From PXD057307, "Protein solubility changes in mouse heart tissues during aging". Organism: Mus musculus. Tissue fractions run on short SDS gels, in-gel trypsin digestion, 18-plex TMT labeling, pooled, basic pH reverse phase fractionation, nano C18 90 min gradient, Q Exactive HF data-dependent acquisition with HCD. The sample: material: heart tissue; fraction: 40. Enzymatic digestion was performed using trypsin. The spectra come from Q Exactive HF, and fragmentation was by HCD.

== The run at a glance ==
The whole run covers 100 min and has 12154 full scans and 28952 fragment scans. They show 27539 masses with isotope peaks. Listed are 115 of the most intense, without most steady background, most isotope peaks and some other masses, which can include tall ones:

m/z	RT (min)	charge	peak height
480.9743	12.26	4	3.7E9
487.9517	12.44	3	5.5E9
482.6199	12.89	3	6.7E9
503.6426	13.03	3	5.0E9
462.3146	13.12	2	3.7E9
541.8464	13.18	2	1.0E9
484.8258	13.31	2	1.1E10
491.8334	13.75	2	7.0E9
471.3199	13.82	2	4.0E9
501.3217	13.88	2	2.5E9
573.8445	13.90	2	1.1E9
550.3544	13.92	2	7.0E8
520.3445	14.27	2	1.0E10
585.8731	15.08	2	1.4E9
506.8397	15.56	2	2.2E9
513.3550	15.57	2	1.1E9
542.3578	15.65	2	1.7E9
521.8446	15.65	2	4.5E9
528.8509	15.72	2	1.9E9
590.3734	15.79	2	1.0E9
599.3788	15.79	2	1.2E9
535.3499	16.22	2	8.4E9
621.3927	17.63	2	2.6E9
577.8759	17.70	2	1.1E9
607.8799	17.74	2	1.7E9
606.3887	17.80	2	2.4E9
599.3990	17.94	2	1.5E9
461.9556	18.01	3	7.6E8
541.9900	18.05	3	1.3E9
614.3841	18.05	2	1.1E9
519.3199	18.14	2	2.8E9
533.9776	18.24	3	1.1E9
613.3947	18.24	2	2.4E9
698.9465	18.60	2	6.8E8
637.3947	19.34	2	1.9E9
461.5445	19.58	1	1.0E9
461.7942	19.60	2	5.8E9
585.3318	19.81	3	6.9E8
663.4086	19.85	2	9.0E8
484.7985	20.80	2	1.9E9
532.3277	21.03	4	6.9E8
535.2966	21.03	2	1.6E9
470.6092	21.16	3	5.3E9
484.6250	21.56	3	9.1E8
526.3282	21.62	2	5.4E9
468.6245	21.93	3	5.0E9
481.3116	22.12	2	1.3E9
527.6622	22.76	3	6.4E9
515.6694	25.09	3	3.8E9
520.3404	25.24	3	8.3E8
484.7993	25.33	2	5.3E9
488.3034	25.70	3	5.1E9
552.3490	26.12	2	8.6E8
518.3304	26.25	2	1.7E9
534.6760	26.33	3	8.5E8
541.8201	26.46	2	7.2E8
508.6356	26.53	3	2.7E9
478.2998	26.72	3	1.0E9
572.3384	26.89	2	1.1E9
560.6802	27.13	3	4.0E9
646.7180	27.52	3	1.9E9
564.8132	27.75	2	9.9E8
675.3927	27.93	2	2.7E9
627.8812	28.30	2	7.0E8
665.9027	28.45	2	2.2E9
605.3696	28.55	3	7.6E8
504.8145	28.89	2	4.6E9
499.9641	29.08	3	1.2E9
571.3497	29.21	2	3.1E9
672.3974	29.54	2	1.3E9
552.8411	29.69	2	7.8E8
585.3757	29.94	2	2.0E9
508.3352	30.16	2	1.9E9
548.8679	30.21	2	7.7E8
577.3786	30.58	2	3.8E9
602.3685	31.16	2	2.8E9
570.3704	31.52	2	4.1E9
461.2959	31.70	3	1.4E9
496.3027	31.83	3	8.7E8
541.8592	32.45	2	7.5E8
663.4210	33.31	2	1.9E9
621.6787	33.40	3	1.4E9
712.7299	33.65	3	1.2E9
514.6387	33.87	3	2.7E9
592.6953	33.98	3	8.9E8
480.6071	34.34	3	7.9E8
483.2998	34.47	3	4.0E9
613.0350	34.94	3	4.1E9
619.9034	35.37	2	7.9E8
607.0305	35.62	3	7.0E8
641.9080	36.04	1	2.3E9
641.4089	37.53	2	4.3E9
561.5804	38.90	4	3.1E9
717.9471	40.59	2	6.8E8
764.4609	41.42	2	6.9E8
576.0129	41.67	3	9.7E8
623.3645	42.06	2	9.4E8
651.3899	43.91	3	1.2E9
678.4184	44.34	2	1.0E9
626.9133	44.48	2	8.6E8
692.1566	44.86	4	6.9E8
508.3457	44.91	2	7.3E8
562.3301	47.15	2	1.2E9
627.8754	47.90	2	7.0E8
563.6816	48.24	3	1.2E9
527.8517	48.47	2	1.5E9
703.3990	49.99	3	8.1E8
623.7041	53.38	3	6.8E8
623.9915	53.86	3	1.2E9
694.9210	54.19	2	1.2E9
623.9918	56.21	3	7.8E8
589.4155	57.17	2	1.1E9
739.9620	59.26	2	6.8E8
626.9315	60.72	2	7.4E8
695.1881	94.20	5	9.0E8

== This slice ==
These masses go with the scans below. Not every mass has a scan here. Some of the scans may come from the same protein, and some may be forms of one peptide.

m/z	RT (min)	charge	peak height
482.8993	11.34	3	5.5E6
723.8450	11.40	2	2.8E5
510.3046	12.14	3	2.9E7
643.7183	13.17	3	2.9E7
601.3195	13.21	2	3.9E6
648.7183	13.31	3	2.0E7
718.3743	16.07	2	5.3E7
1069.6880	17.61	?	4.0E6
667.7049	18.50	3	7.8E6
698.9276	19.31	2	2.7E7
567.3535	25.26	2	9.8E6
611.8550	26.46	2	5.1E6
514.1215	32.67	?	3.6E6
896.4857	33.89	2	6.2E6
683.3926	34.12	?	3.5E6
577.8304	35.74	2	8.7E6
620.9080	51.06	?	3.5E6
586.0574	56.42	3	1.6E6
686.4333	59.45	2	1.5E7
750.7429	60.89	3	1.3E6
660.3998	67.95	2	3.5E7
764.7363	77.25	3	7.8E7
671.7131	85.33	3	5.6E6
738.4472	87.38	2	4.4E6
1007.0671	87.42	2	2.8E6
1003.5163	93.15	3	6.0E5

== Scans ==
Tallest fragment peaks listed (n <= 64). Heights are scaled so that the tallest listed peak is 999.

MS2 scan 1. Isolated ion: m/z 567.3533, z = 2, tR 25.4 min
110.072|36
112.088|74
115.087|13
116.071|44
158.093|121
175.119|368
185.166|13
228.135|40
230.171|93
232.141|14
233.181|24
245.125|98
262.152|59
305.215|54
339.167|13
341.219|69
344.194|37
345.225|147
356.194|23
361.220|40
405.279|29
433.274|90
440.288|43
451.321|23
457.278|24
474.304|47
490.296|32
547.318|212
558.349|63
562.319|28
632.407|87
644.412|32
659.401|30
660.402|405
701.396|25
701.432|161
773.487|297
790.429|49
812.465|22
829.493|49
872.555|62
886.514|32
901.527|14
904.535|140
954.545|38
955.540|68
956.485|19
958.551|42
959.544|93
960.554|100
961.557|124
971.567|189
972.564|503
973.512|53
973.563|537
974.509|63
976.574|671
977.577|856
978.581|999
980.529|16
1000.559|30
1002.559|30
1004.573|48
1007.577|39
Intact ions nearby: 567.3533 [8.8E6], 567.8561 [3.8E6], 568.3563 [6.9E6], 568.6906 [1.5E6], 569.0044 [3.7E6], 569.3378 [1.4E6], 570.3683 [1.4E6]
First choice: [+304.2071]-QGGILVSR
Confidence: 0.99
Other contenders: -
Protein: CMRF35-like molecule 9 (Cd300lg, Q1ERP8)
Ions assigned: 112.088 imm R-NH3; 158.093 y1-NH3; 175.119 y1; 228.135 int(GGI); 245.125 y2-NH3; 262.152 y2; 305.215 tag ion; 341.219 int(GGIL); 344.194 y3-NH3; 361.220 y3; 405.279 a1; 433.274 b1; 457.278 y4-NH3; 474.304 y4; 490.296 b2; 547.318 b3; 558.349 prec-H2O^2+; 632.407 a4; 644.412 y6; 660.402 b4; 701.432 y7; 773.487 b5; 872.555 b6

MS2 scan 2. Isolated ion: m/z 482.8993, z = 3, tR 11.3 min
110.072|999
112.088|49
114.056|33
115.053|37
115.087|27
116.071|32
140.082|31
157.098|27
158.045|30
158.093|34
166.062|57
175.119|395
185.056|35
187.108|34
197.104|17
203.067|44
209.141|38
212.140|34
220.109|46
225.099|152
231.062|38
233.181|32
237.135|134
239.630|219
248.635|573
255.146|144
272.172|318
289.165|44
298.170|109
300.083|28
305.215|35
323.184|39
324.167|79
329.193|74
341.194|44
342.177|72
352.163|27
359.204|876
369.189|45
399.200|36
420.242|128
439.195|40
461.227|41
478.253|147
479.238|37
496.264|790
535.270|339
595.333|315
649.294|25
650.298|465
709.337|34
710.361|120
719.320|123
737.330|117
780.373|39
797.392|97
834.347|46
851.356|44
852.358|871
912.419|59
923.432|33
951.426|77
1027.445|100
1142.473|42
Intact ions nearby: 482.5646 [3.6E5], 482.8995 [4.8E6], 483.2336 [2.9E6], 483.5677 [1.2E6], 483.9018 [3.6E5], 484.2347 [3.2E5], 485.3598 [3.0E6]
First choice: [+304.2071]-DDDSDVHSPR
Confidence: 0.99
Other contenders: -
Protein: Sorbin and SH3 domain containing 1 (Sorbs1, A0A668KL65)
Ions assigned: 110.072 imm H; 112.088 imm R-NH3; 158.093 y1-NH3; 175.119 y1; 185.056 int(DS-H2O); 197.104 int(HS-CO); 203.067 int(DS); 209.141 int(VH-CO); 225.099 int(HS); 231.062 int(DD); 237.135 int(VH); 239.630 y4-H2O^2+; 248.635 y4^2+; 255.146 y2-NH3; 272.172 y2; 289.165 y5-H2O^2+; 298.170 y5^2+; 305.215 tag ion; 324.167 int(VHS); 341.194 y3-H2O; 342.177 y3-NH3; 352.163 int(DVH); 359.204 y3; 399.200 y7^2+; 420.242 b1; 439.195 int(SDVH); 478.253 y4-H2O; 479.238 y4-NH3; 496.264 y4; 535.270 b2; 595.333 y5; 650.298 b3; 709.337 a4; 710.361 y6; 719.320 b4-H2O; 737.330 b4; 780.373 y7-NH3; 797.392 y7; 834.347 b5-H2O; 852.358 b5; 912.419 y8; 923.432 a6; 951.426 b6; 1027.445 y9

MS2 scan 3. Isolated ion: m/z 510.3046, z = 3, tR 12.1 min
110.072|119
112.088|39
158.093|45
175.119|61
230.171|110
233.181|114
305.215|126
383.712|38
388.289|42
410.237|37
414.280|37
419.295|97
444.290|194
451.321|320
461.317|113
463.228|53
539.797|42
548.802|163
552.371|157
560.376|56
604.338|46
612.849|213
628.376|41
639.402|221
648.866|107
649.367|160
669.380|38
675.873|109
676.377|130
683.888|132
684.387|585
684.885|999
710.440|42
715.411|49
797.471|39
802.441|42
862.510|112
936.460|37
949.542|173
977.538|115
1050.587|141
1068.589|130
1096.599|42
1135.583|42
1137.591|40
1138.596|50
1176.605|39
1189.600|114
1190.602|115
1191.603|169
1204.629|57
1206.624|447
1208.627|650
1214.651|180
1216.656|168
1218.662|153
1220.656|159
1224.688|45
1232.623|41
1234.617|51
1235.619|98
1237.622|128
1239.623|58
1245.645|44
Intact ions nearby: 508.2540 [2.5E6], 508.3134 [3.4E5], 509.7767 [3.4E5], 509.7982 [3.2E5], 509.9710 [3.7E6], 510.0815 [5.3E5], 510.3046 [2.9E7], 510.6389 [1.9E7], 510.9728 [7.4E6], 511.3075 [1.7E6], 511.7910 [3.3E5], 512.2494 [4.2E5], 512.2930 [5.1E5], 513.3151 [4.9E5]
First choice: [+304.2071]-RPSSSASTK[+304.2071]
Confidence: 0.99
Other contenders: -
Protein: Sorbin and SH3 domain containing 1 (Sorbs1, A0A668KL65)
Ions assigned: 112.088 imm R-NH3; 305.215 tag ion; 410.237 b5^2+; 451.321 y1; 461.317 b1; 539.797 b8^2+; 552.371 y2; 628.376 b3-NH3; 639.402 y3; 710.440 y4; 715.411 b4-NH3; 797.471 y5; 802.441 b5-NH3; 949.542 a7; 977.538 b7; 1050.587 y8-H2O; 1068.589 y8

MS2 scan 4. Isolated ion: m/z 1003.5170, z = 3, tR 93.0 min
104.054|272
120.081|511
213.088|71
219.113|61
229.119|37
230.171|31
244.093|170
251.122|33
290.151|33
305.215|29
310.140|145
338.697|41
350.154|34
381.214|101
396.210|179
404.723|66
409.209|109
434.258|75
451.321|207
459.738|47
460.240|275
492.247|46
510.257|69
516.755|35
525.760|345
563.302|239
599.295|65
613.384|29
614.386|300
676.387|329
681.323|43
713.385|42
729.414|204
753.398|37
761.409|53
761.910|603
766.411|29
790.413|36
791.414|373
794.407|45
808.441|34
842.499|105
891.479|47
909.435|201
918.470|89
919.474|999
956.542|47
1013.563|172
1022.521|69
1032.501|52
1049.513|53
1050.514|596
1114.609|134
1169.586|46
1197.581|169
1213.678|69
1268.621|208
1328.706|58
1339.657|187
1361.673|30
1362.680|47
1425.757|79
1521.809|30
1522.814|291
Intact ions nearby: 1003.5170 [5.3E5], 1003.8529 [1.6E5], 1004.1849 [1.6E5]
First choice: [+304.2071]-EEIDQMFAAFPPDVTGNLDYK[+304.2071]
Confidence: 0.99
Other contenders: -
Protein: Myosin regulatory light chain 2, ventricular/cardiac muscle isoform (Myl2, P51667)
Ions assigned: 104.054 imm M; 120.081 imm F; 213.088 int(PD); 219.113 int(FA); 229.119 int(ID); 244.093 int(DQ); 290.151 int(FAA); 305.215 tag ion; 310.140 int(PPD); 350.154 int(MFA); 409.209 int(PPDV); 434.258 b1; 451.321 y1; 510.257 int(PPDVT); 563.302 b2; 614.386 y2; 676.387 b3; 713.385 y10^2+; 729.414 y3; 753.398 y11-NH3^2+; 761.910 y11^2+; 791.414 b4; 842.499 y4; 891.479 a5; 919.474 b5; 956.542 y5; 1013.563 y6; 1022.521 a6; 1032.501 b6-H2O; 1050.514 b6; 1114.609 y7; 1169.586 a7; 1197.581 b7; 1213.678 y8; 1268.621 b8; 1328.706 y9; 1339.657 b9; 1425.757 y10; 1522.814 y11

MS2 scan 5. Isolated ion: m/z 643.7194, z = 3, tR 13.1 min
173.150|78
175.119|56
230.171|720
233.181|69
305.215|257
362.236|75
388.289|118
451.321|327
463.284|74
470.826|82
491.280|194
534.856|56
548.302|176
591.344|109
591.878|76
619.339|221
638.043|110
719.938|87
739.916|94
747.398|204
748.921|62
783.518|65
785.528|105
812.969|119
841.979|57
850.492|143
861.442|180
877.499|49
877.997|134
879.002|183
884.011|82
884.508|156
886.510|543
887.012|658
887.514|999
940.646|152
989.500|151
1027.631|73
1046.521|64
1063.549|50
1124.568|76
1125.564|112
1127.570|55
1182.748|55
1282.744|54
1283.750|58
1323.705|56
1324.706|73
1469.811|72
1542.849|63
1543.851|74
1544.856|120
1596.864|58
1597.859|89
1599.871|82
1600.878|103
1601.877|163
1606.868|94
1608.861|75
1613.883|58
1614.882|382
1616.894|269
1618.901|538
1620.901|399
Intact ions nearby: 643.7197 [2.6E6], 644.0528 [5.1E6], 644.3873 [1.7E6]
First choice: [+304.2071]-GEGAQNQGK[+304.2071]K[+304.2071]
Confidence: 0.99
Other contenders: -
Protein: Ribosome-binding protein 1 (Rrbp1, Q99PL5)
Ions assigned: 305.215 tag ion; 362.236 b1; 451.321 y1; 463.284 a2; 470.826 y3^2+; 491.280 b2; 534.856 y4^2+; 548.302 b3; 591.344 a4; 591.878 y5^2+; 619.339 b4; 638.043 prec-NH3^3+; 719.938 y8^2+; 739.916 b9^2+; 747.398 b5; 861.442 b6; 940.646 y3; 989.500 b7; 1046.521 b8; 1182.748 y5

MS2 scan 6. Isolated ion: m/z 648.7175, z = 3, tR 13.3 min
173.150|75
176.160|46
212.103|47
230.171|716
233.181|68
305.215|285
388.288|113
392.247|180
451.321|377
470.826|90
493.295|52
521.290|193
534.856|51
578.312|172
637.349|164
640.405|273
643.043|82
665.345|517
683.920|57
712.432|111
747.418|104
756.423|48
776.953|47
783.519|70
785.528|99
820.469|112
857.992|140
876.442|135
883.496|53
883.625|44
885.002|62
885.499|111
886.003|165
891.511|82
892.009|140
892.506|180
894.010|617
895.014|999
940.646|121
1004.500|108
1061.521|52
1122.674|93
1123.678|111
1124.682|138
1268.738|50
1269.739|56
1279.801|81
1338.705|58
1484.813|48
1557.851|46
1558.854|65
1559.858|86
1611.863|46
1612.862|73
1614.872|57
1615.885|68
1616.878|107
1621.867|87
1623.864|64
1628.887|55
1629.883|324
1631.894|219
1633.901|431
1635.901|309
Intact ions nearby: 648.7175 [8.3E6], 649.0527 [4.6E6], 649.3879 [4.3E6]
First choice: [+304.2071]-SEGSPNQGK[+304.2071]K[+304.2071]
Confidence: 0.99
Other contenders: -
Protein: Ribosome-binding protein 1 (Rrbp1, Q99PL5)
Ions assigned: 305.215 tag ion; 392.247 b1; 451.321 y1; 470.826 y3^2+; 493.295 a2; 521.290 b2; 534.856 y4^2+; 578.312 b3; 637.349 a4; 640.405 y6^2+; 643.043 prec-NH3^3+; 665.345 b4; 683.920 y7^2+; 712.432 y8^2+; 747.418 b9^2+; 776.953 y9^2+; 876.442 b6; 883.625 y2; 940.646 y3; 1004.500 b7; 1061.521 b8; 1279.801 y6

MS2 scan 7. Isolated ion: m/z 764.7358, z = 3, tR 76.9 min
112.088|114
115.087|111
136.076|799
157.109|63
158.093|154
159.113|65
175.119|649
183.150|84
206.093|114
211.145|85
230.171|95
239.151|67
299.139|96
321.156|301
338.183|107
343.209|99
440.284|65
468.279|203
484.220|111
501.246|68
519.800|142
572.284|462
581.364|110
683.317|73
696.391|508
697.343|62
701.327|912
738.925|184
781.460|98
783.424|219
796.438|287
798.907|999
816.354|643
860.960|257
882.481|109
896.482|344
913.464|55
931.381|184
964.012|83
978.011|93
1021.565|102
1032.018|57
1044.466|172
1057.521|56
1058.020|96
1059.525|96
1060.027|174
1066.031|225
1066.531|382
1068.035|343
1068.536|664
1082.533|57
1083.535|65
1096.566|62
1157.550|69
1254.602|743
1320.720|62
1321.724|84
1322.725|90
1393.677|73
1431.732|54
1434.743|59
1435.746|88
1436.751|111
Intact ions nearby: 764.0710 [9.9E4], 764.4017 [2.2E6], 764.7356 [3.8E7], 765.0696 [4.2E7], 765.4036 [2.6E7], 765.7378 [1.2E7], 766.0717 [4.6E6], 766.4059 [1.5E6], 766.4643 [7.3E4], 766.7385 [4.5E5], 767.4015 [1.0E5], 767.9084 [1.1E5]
First choice: [+304.2071]-YLDSVRPLLDDEAYYR
Confidence: 0.99
Other contenders: -
Protein: Carnitine O-palmitoyltransferase 1, muscle isoform (Cpt1b, Q924X2)
Ions assigned: 112.088 imm R-NH3; 136.076 imm Y; 157.109 y1-H2O; 158.093 y1-NH3; 175.119 y1; 183.150 int(PL-CO); 211.145 int(PL); 321.156 y2-NH3; 338.183 y2; 343.209 int(SVR); 440.284 a1; 468.279 b1; 484.220 y3-NH3; 501.246 y3; 519.800 b6^2+; 572.284 y4; 581.364 b2; 683.317 y5-H2O; 696.391 b3; 697.343 y11-NH3^2+; 701.327 y5; 738.925 b10^2+; 783.424 b4; 796.438 b11^2+; 798.907 y13^2+; 816.354 y6; 860.960 b12^2+; 896.482 b13^2+; 931.381 y7; 978.011 b14^2+; 1021.565 b6-NH3; 1044.466 y8; 1157.550 y9; 1254.602 y10; 1393.677 y11-NH3

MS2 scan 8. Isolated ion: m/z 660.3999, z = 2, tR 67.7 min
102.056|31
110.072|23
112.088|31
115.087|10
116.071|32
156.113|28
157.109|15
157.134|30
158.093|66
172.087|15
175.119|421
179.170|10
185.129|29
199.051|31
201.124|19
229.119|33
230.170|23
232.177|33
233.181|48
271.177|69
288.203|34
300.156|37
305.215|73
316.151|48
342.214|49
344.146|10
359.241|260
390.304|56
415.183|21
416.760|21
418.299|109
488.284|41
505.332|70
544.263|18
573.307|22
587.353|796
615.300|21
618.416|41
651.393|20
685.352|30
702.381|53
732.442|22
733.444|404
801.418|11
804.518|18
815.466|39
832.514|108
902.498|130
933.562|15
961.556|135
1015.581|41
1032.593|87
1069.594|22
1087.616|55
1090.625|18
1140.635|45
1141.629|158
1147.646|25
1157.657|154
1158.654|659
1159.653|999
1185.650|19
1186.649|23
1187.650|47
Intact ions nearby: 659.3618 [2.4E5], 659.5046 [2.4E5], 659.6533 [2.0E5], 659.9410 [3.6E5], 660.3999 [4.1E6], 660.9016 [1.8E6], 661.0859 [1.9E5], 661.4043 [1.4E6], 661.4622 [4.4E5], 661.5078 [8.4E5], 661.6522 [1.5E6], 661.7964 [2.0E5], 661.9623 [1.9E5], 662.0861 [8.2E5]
First choice: [+304.2071]-LSLDVEALR
Confidence: 0.99
Other contenders: -
Protein: Desmoplakin (Dsp, E9Q557)
Ions assigned: 102.056 imm E; 112.088 imm R-NH3; 157.109 y1-H2O; 157.134 int(AL-CO); 158.093 y1-NH3; 175.119 y1; 185.129 int(AL); 201.124 int(SL); 229.119 int(LD); 271.177 y2-NH3; 288.203 y2; 300.156 int(VEA); 305.215 tag ion; 316.151 int(SLD); 342.214 y3-NH3; 344.146 int(DVE); 359.241 y3; 390.304 a1; 415.183 int(DVEA); 418.299 b1; 488.284 y4; 505.332 b2; 587.353 y5; 618.416 b3; 651.393 prec-H2O^2+; 685.352 y6-NH3; 702.381 y6; 733.444 b4; 804.518 a5; 815.466 y7; 832.514 b5; 902.498 y8; 933.562 a6; 961.556 b6; 1032.593 b7

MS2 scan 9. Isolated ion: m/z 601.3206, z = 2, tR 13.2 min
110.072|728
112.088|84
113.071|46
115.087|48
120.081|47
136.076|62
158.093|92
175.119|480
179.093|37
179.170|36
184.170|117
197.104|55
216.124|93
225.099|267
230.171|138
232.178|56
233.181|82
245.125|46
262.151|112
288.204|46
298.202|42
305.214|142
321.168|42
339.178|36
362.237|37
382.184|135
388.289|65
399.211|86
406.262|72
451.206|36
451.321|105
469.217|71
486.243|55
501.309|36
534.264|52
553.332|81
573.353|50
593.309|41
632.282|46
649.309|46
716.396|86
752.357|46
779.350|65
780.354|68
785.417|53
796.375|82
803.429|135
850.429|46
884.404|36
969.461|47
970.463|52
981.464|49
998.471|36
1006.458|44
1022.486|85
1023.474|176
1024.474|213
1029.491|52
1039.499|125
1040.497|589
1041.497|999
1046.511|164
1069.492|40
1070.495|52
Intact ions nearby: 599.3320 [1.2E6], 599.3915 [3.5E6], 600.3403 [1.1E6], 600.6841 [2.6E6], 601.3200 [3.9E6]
First choice: [+304.2071]-TFYSHSR
Confidence: 0.99
Other contenders: -
Protein: Desmoplakin (Dsp, E9Q557)
Ions assigned: 110.072 imm H; 112.088 imm R-NH3; 120.081 imm F; 136.076 imm Y; 158.093 y1-NH3; 175.119 y1; 245.125 y2-NH3; 262.151 y2; 305.214 tag ion; 382.184 y3-NH3; 399.211 y3; 406.262 b1; 469.217 y4-NH3; 486.243 y4; 553.332 b2; 632.282 y5-NH3; 649.309 y5; 716.396 b3; 779.350 y6-NH3; 785.417 b4-H2O; 796.375 y6; 803.429 b4

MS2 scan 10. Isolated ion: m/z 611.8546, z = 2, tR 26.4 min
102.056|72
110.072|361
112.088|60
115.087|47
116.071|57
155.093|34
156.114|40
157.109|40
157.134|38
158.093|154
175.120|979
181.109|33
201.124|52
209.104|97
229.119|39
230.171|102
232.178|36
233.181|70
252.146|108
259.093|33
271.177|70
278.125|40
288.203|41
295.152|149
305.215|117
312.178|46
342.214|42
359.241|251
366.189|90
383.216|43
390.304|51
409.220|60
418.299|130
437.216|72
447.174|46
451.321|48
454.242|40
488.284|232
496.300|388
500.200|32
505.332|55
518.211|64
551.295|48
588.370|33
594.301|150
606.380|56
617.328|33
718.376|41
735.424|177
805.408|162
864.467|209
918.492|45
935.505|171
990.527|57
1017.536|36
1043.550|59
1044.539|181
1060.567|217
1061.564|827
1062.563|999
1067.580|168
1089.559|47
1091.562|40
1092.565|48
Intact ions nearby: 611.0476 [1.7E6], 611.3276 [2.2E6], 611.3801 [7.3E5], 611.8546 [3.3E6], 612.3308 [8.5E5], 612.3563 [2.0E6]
First choice: [+304.2071]-ISTEEAIR
Confidence: 0.99
Other contenders: -
Protein: Desmoplakin (Dsp, E9Q557)
Ions assigned: 102.056 imm E; 112.088 imm R-NH3; 157.109 y1-H2O; 158.093 y1-NH3; 175.120 y1; 271.177 y2-NH3; 288.203 y2; 305.215 tag ion; 342.214 y3-NH3; 359.241 y3; 390.304 a1; 418.299 b1; 447.174 int(STEE); 488.284 y4; 505.332 b2; 588.370 b3-H2O; 606.380 b3; 617.328 y5; 718.376 y6; 735.424 b4; 805.408 y7; 864.467 b5; 935.505 b6

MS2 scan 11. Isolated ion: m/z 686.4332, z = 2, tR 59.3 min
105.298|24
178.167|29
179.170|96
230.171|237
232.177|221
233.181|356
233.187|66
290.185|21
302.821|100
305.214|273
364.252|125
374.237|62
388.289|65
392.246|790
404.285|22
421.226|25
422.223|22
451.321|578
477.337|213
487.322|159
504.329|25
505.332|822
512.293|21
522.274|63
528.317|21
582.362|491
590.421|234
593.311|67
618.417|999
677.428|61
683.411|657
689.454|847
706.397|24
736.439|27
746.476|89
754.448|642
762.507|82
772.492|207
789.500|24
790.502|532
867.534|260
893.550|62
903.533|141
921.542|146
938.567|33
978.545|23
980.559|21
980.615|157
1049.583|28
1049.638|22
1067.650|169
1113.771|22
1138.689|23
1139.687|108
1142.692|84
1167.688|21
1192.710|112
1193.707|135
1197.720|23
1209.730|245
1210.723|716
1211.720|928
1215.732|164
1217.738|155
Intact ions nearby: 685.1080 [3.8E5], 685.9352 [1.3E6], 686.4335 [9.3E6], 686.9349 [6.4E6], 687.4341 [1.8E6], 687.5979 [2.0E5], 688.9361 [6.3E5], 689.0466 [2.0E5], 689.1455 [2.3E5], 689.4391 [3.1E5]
First choice: [+304.2071]-SLLATMK[+304.2071]
Confidence: 0.99
Other contenders: -
Protein: Desmoplakin (Dsp, E9Q557)
Ions assigned: 305.214 tag ion; 364.252 a1; 392.246 b1; 451.321 y1; 477.337 a2; 487.322 b2-H2O; 505.332 b2; 582.362 y2; 590.421 a3; 618.417 b3; 677.428 prec-H2O^2+; 683.411 y3; 689.454 b4; 736.439 y4-H2O; 754.448 y4; 762.507 a5; 772.492 b5-H2O; 790.502 b5; 867.534 y5; 893.550 a6; 903.533 b6-H2O; 921.542 b6; 980.615 y6

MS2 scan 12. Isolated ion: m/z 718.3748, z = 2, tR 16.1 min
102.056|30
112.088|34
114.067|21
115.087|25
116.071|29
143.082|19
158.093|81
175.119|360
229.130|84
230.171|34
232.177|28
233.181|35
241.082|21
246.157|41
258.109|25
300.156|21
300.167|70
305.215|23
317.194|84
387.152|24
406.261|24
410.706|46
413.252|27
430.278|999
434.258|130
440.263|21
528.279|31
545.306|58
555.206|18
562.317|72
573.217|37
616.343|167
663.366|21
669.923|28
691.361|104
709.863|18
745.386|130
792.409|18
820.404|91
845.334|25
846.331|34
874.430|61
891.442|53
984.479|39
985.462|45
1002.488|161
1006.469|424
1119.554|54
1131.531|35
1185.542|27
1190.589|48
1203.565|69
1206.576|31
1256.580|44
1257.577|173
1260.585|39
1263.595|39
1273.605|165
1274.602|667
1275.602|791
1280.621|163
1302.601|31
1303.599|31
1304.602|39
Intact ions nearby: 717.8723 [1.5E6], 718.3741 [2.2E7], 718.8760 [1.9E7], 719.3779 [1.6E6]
First choice: [+304.2071]-EQEEADIAAR
Confidence: 0.99
Other contenders: -
Protein: Sorbin and SH3 domain containing 1 (Sorbs1, A0A668KL65)
Ions assigned: 102.056 imm E; 112.088 imm R-NH3; 115.087 int(AA-CO); 143.082 int(AA); 158.093 y1-NH3; 175.119 y1; 229.130 y2-NH3; 246.157 y2; 258.109 int(QE); 300.156 int(ADI); 300.167 y3-NH3; 305.215 tag ion; 317.194 y3; 387.152 int(QEE); 406.261 a1; 413.252 y4-NH3; 430.278 y4; 434.258 b1; 528.279 y5-NH3; 545.306 y5; 562.317 b2; 616.343 y6; 663.366 a3; 691.361 b3; 709.863 prec-NH3^2+; 745.386 y7; 792.409 a4; 820.404 b4; 874.430 y8; 891.442 b5; 984.479 y9-H2O; 985.462 y9-NH3; 1002.488 y9; 1006.469 b6; 1119.554 b7; 1190.589 b8

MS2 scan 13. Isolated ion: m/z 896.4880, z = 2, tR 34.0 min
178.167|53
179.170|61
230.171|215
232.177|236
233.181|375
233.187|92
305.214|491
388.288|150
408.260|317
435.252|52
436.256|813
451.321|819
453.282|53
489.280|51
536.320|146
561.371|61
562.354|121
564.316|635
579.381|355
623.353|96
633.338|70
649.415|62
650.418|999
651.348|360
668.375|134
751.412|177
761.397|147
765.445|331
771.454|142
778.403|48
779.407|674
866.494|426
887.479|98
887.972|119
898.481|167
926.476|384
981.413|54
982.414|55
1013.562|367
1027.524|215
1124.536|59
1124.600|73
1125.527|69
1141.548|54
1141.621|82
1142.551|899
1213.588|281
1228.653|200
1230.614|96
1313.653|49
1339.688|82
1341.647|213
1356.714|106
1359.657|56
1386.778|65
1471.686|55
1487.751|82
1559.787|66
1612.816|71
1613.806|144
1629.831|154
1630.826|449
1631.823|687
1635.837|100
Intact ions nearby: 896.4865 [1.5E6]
First choice: [+304.2071]-MQSQFTDAQK[+304.2071]
Confidence: 0.99
Other contenders: -
Protein: Desmoplakin (Dsp, E9Q557)
Ions assigned: 305.214 tag ion; 408.260 a1; 436.256 b1; 451.321 y1; 536.320 a2; 561.371 y2-H2O; 562.354 y2-NH3; 564.316 b2; 579.381 y2; 623.353 a3; 633.338 b3-H2O; 650.418 y3; 651.348 b3; 751.412 a4; 761.397 b4-H2O; 765.445 y4; 779.407 b4; 866.494 y5; 887.479 prec-H2O^2+; 887.972 prec-NH3^2+; 898.481 a5; 926.476 b5; 1013.562 y6; 1027.524 b6; 1124.536 b7-H2O; 1124.600 y7-NH3; 1125.527 b7-NH3; 1141.621 y7; 1142.551 b7; 1213.588 b8; 1228.653 y8; 1313.653 a9; 1339.688 y9-NH3; 1341.647 b9; 1356.714 y9

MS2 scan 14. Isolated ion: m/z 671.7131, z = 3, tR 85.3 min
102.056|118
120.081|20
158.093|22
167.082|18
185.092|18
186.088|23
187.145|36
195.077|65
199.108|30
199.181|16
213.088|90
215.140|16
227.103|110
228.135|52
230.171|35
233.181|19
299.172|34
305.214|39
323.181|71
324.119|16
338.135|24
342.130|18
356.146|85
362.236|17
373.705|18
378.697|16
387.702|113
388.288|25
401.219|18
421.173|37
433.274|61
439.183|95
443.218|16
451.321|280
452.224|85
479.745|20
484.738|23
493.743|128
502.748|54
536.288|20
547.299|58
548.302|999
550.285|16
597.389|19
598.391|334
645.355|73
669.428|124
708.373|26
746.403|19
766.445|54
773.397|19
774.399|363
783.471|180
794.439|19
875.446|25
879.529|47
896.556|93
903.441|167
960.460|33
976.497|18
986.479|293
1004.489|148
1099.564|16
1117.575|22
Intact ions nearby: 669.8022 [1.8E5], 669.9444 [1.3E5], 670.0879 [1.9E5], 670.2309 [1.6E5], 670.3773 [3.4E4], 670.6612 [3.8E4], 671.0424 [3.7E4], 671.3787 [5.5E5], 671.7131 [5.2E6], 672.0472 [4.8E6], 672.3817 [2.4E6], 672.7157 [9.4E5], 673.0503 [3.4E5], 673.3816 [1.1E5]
First choice: [+304.2071]-GADPEETILNAFK[+304.2071]
Confidence: 0.99
Other contenders: -
Protein: Myosin regulatory light chain 2, ventricular/cardiac muscle isoform (Myl2, P51667)
Ions assigned: 102.056 imm E; 120.081 imm F; 158.093 int(NA-CO); 185.092 int(DP-CO); 186.088 int(NA); 187.145 int(TI-CO); 199.108 int(PE-CO); 213.088 int(DP); 215.140 int(TI); 227.103 int(PE); 228.135 int(LN); 299.172 int(LNA); 305.214 tag ion; 324.119 int(DPE-H2O); 338.135 int(PEE-H2O); 342.130 int(DPE); 356.146 int(PEE); 362.236 b1; 433.274 b2; 451.321 y1; 548.302 b3; 598.391 y2; 645.355 b4; 669.428 y3; 746.403 a5; 766.445 y4-NH3; 774.399 b5; 783.471 y4; 875.446 a6; 879.529 y5-NH3; 896.556 y5; 903.441 b6; 976.497 a7; 986.479 b7-H2O; 1004.489 b7; 1099.564 b8-H2O; 1117.575 b8

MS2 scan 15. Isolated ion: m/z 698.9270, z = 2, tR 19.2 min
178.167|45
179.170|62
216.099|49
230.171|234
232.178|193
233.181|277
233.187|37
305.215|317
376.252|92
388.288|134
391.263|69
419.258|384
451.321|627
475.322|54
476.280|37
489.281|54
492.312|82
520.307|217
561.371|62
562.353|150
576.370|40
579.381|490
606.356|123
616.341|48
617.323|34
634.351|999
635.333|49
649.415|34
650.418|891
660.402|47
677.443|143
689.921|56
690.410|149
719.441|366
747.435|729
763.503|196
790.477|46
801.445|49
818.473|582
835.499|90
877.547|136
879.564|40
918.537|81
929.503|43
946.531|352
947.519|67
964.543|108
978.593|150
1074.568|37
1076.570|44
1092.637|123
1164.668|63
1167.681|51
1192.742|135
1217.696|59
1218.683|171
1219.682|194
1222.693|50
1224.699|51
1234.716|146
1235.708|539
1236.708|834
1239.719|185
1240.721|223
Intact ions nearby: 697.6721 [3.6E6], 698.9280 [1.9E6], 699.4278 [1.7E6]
First choice: [+304.2071]-NTNIAQK[+304.2071]
Confidence: 0.99
Other contenders: -
Protein: Desmoplakin (Dsp, E9Q557)
Ions assigned: 216.099 int(TN); 305.215 tag ion; 391.263 a1; 419.258 b1; 451.321 y1; 492.312 a2; 520.307 b2; 561.371 y2-H2O; 562.353 y2-NH3; 579.381 y2; 606.356 a3; 616.341 b3-H2O; 617.323 b3-NH3; 634.351 b3; 650.418 y3; 689.921 prec-H2O^2+; 690.410 prec-NH3^2+; 719.441 a4; 747.435 b4; 763.503 y4; 790.477 a5; 801.445 b5-NH3; 818.473 b5; 877.547 y5; 918.537 a6; 929.503 b6-NH3; 946.531 b6; 978.593 y6

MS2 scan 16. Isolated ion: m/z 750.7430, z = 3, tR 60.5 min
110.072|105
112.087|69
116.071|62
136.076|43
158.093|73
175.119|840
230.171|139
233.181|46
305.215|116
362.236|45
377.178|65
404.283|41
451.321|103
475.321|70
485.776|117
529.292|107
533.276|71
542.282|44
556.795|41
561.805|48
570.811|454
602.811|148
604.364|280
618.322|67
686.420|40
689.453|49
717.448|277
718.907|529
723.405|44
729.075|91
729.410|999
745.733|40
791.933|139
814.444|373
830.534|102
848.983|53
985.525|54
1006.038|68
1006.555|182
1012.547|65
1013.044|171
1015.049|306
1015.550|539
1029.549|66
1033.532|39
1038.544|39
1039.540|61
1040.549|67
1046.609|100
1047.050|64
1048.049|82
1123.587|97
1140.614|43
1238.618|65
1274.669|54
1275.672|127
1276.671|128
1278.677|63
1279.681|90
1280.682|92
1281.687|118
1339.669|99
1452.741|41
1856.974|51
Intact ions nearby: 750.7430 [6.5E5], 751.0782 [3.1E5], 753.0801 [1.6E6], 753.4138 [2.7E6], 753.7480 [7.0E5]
First choice: [+304.2071]-GLEILTDM[+15.9949]SRPVQLSDR
Confidence: 0.99
Other contenders: -
Protein: T-complex protein 1 subunit delta (Cct4, P80315)
Ions assigned: 112.087 imm R-NH3; 158.093 y1-NH3; 175.119 y1; 305.215 tag ion; 362.236 b1; 377.178 y3; 475.321 b2; 485.776 y8^2+; 529.292 y9^2+; 570.811 y10-CH4SO^2+; 602.811 y10^2+; 604.364 b3; 618.322 y5; 689.453 a4; 717.448 b4; 729.410 prec-CH4SO^3+; 814.444 y7; 830.534 b5; 1029.549 b16-H2O^2+; 1040.549 y9-NH3; 1046.609 b7; 1140.614 y10-CH4SO; 1280.682 b9; 1281.687 b9 iso1

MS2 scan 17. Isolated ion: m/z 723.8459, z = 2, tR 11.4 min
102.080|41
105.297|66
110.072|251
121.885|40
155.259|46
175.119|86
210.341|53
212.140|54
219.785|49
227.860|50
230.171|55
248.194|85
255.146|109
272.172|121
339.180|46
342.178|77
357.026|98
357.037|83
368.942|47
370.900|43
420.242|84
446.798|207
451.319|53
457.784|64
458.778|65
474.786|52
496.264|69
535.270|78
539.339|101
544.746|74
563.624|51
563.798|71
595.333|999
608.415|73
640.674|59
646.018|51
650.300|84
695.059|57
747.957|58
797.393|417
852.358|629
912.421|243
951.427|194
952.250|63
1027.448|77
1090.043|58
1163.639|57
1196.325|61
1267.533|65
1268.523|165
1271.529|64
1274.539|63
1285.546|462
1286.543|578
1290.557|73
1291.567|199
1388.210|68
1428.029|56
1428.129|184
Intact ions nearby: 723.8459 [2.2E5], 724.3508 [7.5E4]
The same neutral mass as scan 2, at another charge and at about the same time. The peaks in common include scan 2's b6, y1, y2, y4, y5, y7, y8 and y9.
First choice: [+304.2071]-DDDSDVHSPR
Confidence: 0.99
Other contenders: -
Protein: Sorbin and SH3 domain containing 1 (Sorbs1, A0A668KL65)
Ions assigned: 110.072 imm H; 175.119 y1; 255.146 y2-NH3; 272.172 y2; 342.178 y3-NH3; 420.242 b1; 496.264 y4; 535.270 b2; 544.746 b7^2+; 595.333 y5; 650.300 b3; 797.393 y7; 852.358 b5; 912.421 y8; 951.427 b6; 1027.448 y9

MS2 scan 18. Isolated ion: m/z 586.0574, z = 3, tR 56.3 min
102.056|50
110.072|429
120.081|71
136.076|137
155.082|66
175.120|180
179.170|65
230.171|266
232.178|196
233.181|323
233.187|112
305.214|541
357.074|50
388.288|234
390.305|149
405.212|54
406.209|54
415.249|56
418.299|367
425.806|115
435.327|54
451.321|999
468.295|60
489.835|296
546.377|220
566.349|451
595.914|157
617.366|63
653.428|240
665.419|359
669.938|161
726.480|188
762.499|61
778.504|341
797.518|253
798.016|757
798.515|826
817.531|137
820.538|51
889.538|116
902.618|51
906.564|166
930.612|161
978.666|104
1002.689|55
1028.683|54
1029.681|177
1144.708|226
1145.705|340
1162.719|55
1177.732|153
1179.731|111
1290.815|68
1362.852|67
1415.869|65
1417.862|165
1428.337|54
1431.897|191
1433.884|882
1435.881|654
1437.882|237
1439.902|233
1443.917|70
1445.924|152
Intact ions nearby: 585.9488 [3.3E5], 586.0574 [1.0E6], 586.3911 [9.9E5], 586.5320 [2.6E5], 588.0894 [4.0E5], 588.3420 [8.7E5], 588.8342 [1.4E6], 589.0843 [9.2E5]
First choice: [+304.2071]-LK[+304.2071]QLVDK[+304.2071]
Confidence: 0.99
Other contenders: -
Protein: Desmoplakin (Dsp, E9Q557)
Ions assigned: 305.214 tag ion; 390.305 a1; 418.299 b1; 425.806 b2^2+; 451.321 y1; 489.835 b3^2+; 546.377 b4^2+; 566.349 y2; 595.914 b5^2+; 653.428 b6^2+; 665.419 y3; 669.938 y6^2+; 778.504 y4; 889.538 y5-NH3; 906.564 y5; 978.666 b3

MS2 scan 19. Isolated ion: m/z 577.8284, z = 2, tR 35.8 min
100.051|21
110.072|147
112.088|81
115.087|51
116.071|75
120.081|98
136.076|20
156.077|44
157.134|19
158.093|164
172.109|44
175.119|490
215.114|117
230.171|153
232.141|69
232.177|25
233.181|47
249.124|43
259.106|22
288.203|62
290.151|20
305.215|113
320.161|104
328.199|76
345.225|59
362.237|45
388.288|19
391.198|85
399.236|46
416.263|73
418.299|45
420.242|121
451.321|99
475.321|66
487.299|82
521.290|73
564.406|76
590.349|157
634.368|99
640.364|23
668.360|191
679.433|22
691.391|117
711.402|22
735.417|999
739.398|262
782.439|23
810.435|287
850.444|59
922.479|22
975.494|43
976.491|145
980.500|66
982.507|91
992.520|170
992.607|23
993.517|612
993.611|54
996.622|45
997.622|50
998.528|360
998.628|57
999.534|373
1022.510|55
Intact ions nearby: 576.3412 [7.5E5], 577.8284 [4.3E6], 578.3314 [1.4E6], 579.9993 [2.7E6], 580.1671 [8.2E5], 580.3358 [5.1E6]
First choice: [+304.2071]-DTFAALGR
Confidence: 0.99
Other contenders: -
Protein: Myosin regulatory light chain 2, ventricular/cardiac muscle isoform (Myl2, P51667) (or a close relative)
Ions assigned: 112.088 imm R-NH3; 120.081 imm F; 158.093 y1-NH3; 175.119 y1; 215.114 y2-NH3; 232.141 y2; 249.124 int(TF); 290.151 int(FAA); 305.215 tag ion; 320.161 int(TFA); 328.199 y3-NH3; 345.225 y3; 391.198 int(TFAA); 399.236 y4-NH3; 416.263 y4; 420.242 b1; 487.299 y5; 521.290 b2; 634.368 y6; 640.364 a3; 668.360 b3; 711.402 a4; 735.417 y7; 739.398 b4; 782.439 a5; 810.435 b5

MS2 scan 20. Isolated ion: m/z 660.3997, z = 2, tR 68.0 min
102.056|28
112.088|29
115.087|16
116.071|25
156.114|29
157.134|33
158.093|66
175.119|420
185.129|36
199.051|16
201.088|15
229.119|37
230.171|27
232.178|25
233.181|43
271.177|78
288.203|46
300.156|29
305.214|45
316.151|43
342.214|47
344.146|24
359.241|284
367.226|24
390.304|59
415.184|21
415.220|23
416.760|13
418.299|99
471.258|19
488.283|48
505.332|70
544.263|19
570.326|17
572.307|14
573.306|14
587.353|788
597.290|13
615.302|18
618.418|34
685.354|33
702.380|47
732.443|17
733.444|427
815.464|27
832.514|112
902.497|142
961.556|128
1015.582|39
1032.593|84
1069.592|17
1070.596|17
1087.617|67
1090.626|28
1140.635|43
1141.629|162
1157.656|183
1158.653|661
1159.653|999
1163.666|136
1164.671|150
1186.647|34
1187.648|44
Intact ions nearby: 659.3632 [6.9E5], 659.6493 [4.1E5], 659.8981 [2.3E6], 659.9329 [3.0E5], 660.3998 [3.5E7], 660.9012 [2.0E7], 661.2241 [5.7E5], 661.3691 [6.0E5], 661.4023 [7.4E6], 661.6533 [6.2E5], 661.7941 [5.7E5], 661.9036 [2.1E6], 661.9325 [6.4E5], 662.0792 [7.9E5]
Same precursor as scan 8 and at about the same time. Shared peaks include that scan's y1, y2, y3, y4, y5, y6, y7 and y8.
First choice: [+304.2071]-LSLDVEALR
Confidence: 0.99
Other contenders: -
Protein: Desmoplakin (Dsp, E9Q557)
Ions assigned: 102.056 imm E; 112.088 imm R-NH3; 157.134 int(AL-CO); 158.093 y1-NH3; 175.119 y1; 185.129 int(AL); 201.088 int(EA); 229.119 int(LD); 271.177 y2-NH3; 288.203 y2; 300.156 int(VEA); 305.214 tag ion; 316.151 int(SLD); 342.214 y3-NH3; 344.146 int(DVE); 359.241 y3; 390.304 a1; 415.184 int(DVEA); 415.220 int(SLDV); 418.299 b1; 471.258 y4-NH3; 488.283 y4; 505.332 b2; 570.326 y5-NH3; 587.353 y5; 618.418 b3; 685.354 y6-NH3; 702.380 y6; 733.444 b4; 815.464 y7; 832.514 b5; 902.497 y8; 961.556 b6; 1032.593 b7

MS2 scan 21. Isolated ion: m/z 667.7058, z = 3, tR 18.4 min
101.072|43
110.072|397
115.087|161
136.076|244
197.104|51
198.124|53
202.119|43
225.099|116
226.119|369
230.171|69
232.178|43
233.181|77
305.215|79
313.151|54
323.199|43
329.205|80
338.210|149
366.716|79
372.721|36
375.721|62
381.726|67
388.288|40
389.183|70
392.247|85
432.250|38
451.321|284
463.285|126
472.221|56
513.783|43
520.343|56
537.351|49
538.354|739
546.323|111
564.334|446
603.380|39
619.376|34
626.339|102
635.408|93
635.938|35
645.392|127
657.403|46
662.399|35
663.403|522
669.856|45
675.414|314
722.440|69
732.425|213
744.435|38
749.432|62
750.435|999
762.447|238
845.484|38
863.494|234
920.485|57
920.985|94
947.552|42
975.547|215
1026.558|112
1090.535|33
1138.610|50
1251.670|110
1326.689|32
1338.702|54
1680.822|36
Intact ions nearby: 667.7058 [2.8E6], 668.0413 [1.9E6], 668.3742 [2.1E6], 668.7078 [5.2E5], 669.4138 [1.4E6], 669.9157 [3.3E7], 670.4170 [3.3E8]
First choice: [+304.2071]-SATVSPQYTSHSK[+304.2071]
Confidence: 0.99
Other contenders: -
Protein: Sorbin and SH3 domain containing 1 (Sorbs1, A0A668KL65)
Ions assigned: 101.072 imm Q; 110.072 imm H; 136.076 imm Y; 197.104 int(SH-CO); 198.124 int(PQ-CO); 225.099 int(SH); 226.119 int(PQ); 305.215 tag ion; 313.151 int(SPQ); 329.205 y3-H2O^2+; 338.210 y3^2+; 372.721 y4-H2O^2+; 381.726 y4^2+; 389.183 int(PQY); 392.247 b1; 432.250 y5^2+; 451.321 y1; 463.285 b2; 513.783 y6^2+; 520.343 y2-H2O; 538.354 y2; 546.323 b3-H2O; 564.334 b3; 626.339 y8^2+; 635.408 a4; 645.392 b4-H2O; 657.403 y3-H2O; 663.403 b4; 669.856 y9^2+; 675.414 y3; 722.440 a5; 732.425 b5-H2O; 744.435 y4-H2O; 750.435 b5; 762.447 y4; 845.484 y5-H2O; 863.494 y5; 947.552 a7; 975.547 b7; 1026.558 y6; 1138.610 b8; 1251.670 y8; 1326.689 b10; 1338.702 y9

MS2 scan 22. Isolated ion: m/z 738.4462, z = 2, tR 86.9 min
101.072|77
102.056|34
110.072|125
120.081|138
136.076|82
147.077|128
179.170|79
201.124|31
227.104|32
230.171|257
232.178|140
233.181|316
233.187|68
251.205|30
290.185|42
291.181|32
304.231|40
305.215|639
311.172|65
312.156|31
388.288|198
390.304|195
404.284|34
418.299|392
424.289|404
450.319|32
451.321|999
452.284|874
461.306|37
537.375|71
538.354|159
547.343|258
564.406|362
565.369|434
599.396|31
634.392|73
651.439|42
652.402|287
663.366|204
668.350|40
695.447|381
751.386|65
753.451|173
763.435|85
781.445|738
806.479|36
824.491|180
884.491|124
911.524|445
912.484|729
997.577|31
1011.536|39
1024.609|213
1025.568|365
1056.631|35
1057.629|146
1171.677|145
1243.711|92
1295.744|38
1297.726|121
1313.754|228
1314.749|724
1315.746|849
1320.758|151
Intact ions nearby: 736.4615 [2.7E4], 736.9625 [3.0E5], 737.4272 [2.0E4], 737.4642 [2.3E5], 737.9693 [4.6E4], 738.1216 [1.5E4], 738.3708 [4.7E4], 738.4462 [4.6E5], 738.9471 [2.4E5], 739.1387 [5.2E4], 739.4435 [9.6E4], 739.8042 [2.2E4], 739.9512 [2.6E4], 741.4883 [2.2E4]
First choice: [+304.2071]-FLSEMLK[+304.2071]
Confidence: 0.99
Other contenders: -
Protein: Desmoplakin (Dsp, E9Q557)
Ions assigned: 102.056 imm E; 120.081 imm F; 201.124 int(LS); 305.215 tag ion; 424.289 a1; 451.321 y1; 452.284 b1; 537.375 a2; 564.406 y2; 565.369 b2; 634.392 b3-H2O; 652.402 b3; 695.447 y3; 753.451 a4; 763.435 b4-H2O; 781.445 b4; 806.479 y4-H2O; 824.491 y4; 884.491 a5; 911.524 y5; 912.484 b5; 997.577 a6; 1024.609 y6; 1025.568 b6

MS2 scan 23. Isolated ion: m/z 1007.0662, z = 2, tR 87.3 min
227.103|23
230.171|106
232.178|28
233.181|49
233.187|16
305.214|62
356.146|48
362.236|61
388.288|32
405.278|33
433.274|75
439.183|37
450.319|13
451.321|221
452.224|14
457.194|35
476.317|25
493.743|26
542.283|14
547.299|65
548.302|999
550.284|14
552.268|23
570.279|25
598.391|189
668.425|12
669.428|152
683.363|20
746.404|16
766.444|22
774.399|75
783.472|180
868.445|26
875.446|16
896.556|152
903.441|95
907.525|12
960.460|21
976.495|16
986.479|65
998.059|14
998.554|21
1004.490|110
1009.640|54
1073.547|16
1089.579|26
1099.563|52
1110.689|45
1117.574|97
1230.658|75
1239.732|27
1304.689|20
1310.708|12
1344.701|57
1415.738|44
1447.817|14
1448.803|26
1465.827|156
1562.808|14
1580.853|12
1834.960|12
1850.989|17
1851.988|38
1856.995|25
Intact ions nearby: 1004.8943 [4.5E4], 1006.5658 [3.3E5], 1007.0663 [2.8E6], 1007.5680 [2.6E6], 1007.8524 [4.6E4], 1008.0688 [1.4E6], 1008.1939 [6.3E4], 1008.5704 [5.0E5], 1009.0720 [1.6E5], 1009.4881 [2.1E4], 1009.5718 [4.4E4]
Same neutral mass as scan 14, at another charge, but 2 min later. Shared peaks include scan 14's b6, b7, b8, y1, y2, y3, y4 and y5.
First choice: [+304.2071]-GADPEETILNAFK[+304.2071]
Confidence: 0.99
Other contenders: -
Protein: Myosin regulatory light chain 2, ventricular/cardiac muscle isoform (Myl2, P51667)
Ions assigned: 227.103 int(PE); 305.214 tag ion; 356.146 int(PEE); 362.236 b1; 405.278 a2; 433.274 b2; 451.321 y1; 457.194 int(PEET); 548.302 b3; 570.279 int(PEETI); 598.391 y2; 669.428 y3; 683.363 int(PEETIL); 746.404 a5; 766.444 y4-NH3; 774.399 b5; 783.472 y4; 875.446 a6; 896.556 y5; 903.441 b6; 976.495 a7; 986.479 b7-H2O; 998.059 prec-H2O^2+; 998.554 prec-NH3^2+; 1004.490 b7; 1009.640 y6; 1089.579 a8; 1099.563 b8-H2O; 1110.689 y7; 1117.574 b8; 1230.658 b9; 1239.732 y8; 1344.701 b10; 1415.738 b11; 1447.817 y10-H2O; 1448.803 y10-NH3; 1465.827 y10; 1562.808 b12; 1580.853 y11

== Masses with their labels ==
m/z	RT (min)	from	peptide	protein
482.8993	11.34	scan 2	[+304.2071]-DDDSDVHSPR	Sorbs1
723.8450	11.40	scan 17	[+304.2071]-DDDSDVHSPR	Sorbs1
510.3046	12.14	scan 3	[+304.2071]-RPSSSASTK[+304.2071]	Sorbs1
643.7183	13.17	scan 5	[+304.2071]-GEGAQNQGK[+304.2071]K[+304.2071]	Rrbp1
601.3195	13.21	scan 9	[+304.2071]-TFYSHSR	Dsp
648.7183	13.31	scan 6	[+304.2071]-SEGSPNQGK[+304.2071]K[+304.2071]	Rrbp1
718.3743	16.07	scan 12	[+304.2071]-EQEEADIAAR	Sorbs1
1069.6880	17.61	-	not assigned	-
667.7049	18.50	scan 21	[+304.2071]-SATVSPQYTSHSK[+304.2071]	Sorbs1
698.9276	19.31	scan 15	[+304.2071]-NTNIAQK[+304.2071]	Dsp
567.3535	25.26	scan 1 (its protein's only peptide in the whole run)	[+304.2071]-QGGILVSR	Cd300lg (rests on one peptide)
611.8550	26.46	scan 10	[+304.2071]-ISTEEAIR	Dsp
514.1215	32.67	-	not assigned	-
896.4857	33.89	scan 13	[+304.2071]-MQSQFTDAQK[+304.2071]	Dsp
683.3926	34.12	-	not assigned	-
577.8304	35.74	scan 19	[+304.2071]-DTFAALGR	Myl2 (or a close relative)
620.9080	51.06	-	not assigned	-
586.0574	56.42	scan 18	[+304.2071]-LK[+304.2071]QLVDK[+304.2071]	Dsp
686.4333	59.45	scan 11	[+304.2071]-SLLATMK[+304.2071]	Dsp
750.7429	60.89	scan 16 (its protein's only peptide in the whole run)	[+304.2071]-GLEILTDM[+15.9949]SRPVQLSDR	Cct4 (rests on one peptide)
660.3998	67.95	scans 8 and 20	[+304.2071]-LSLDVEALR	Dsp
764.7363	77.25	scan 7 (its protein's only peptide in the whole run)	[+304.2071]-YLDSVRPLLDDEAYYR	Cpt1b (rests on one peptide)
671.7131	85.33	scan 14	[+304.2071]-GADPEETILNAFK[+304.2071]	Myl2
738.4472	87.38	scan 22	[+304.2071]-FLSEMLK[+304.2071]	Dsp
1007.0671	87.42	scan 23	[+304.2071]-GADPEETILNAFK[+304.2071]	Myl2
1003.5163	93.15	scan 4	[+304.2071]-EEIDQMFAAFPPDVTGNLDYK[+304.2071]	Myl2

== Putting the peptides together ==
- Scans 2, 3, 12, 17 and 21: 4 peptides of Sorbin and SH3 domain containing 1 (Sorbs1, A0A668KL65). These scans cover residues 214-223, 377-385, 426-435 and 625-637 of its 1005 residues.
- Scans 4, 14, 19 and 23: 3 peptides of Myosin regulatory light chain 2, ventricular/cardiac muscle isoform (Myl2, P51667). These scans cover residues 51-58, 92-104 and 133-153 of its 166 residues. 1 of the peptides could also come from a close relative.
- Scans 5 and 6: 2 peptides of Ribosome-binding protein 1 (Rrbp1, Q99PL5). These scans cover residues 211-220 and 763-772 of its 1605 residues.
- Scans 8, 9, 10, 11, 13, 15, 18, 20 and 22: 8 peptides of Desmoplakin (Dsp, E9Q557). These scans cover residues 50-56, 314-320, 620-629, 835-841, 1028-1034, 1498-1504, 1669-1677 and 2757-2764 of its 2883 residues.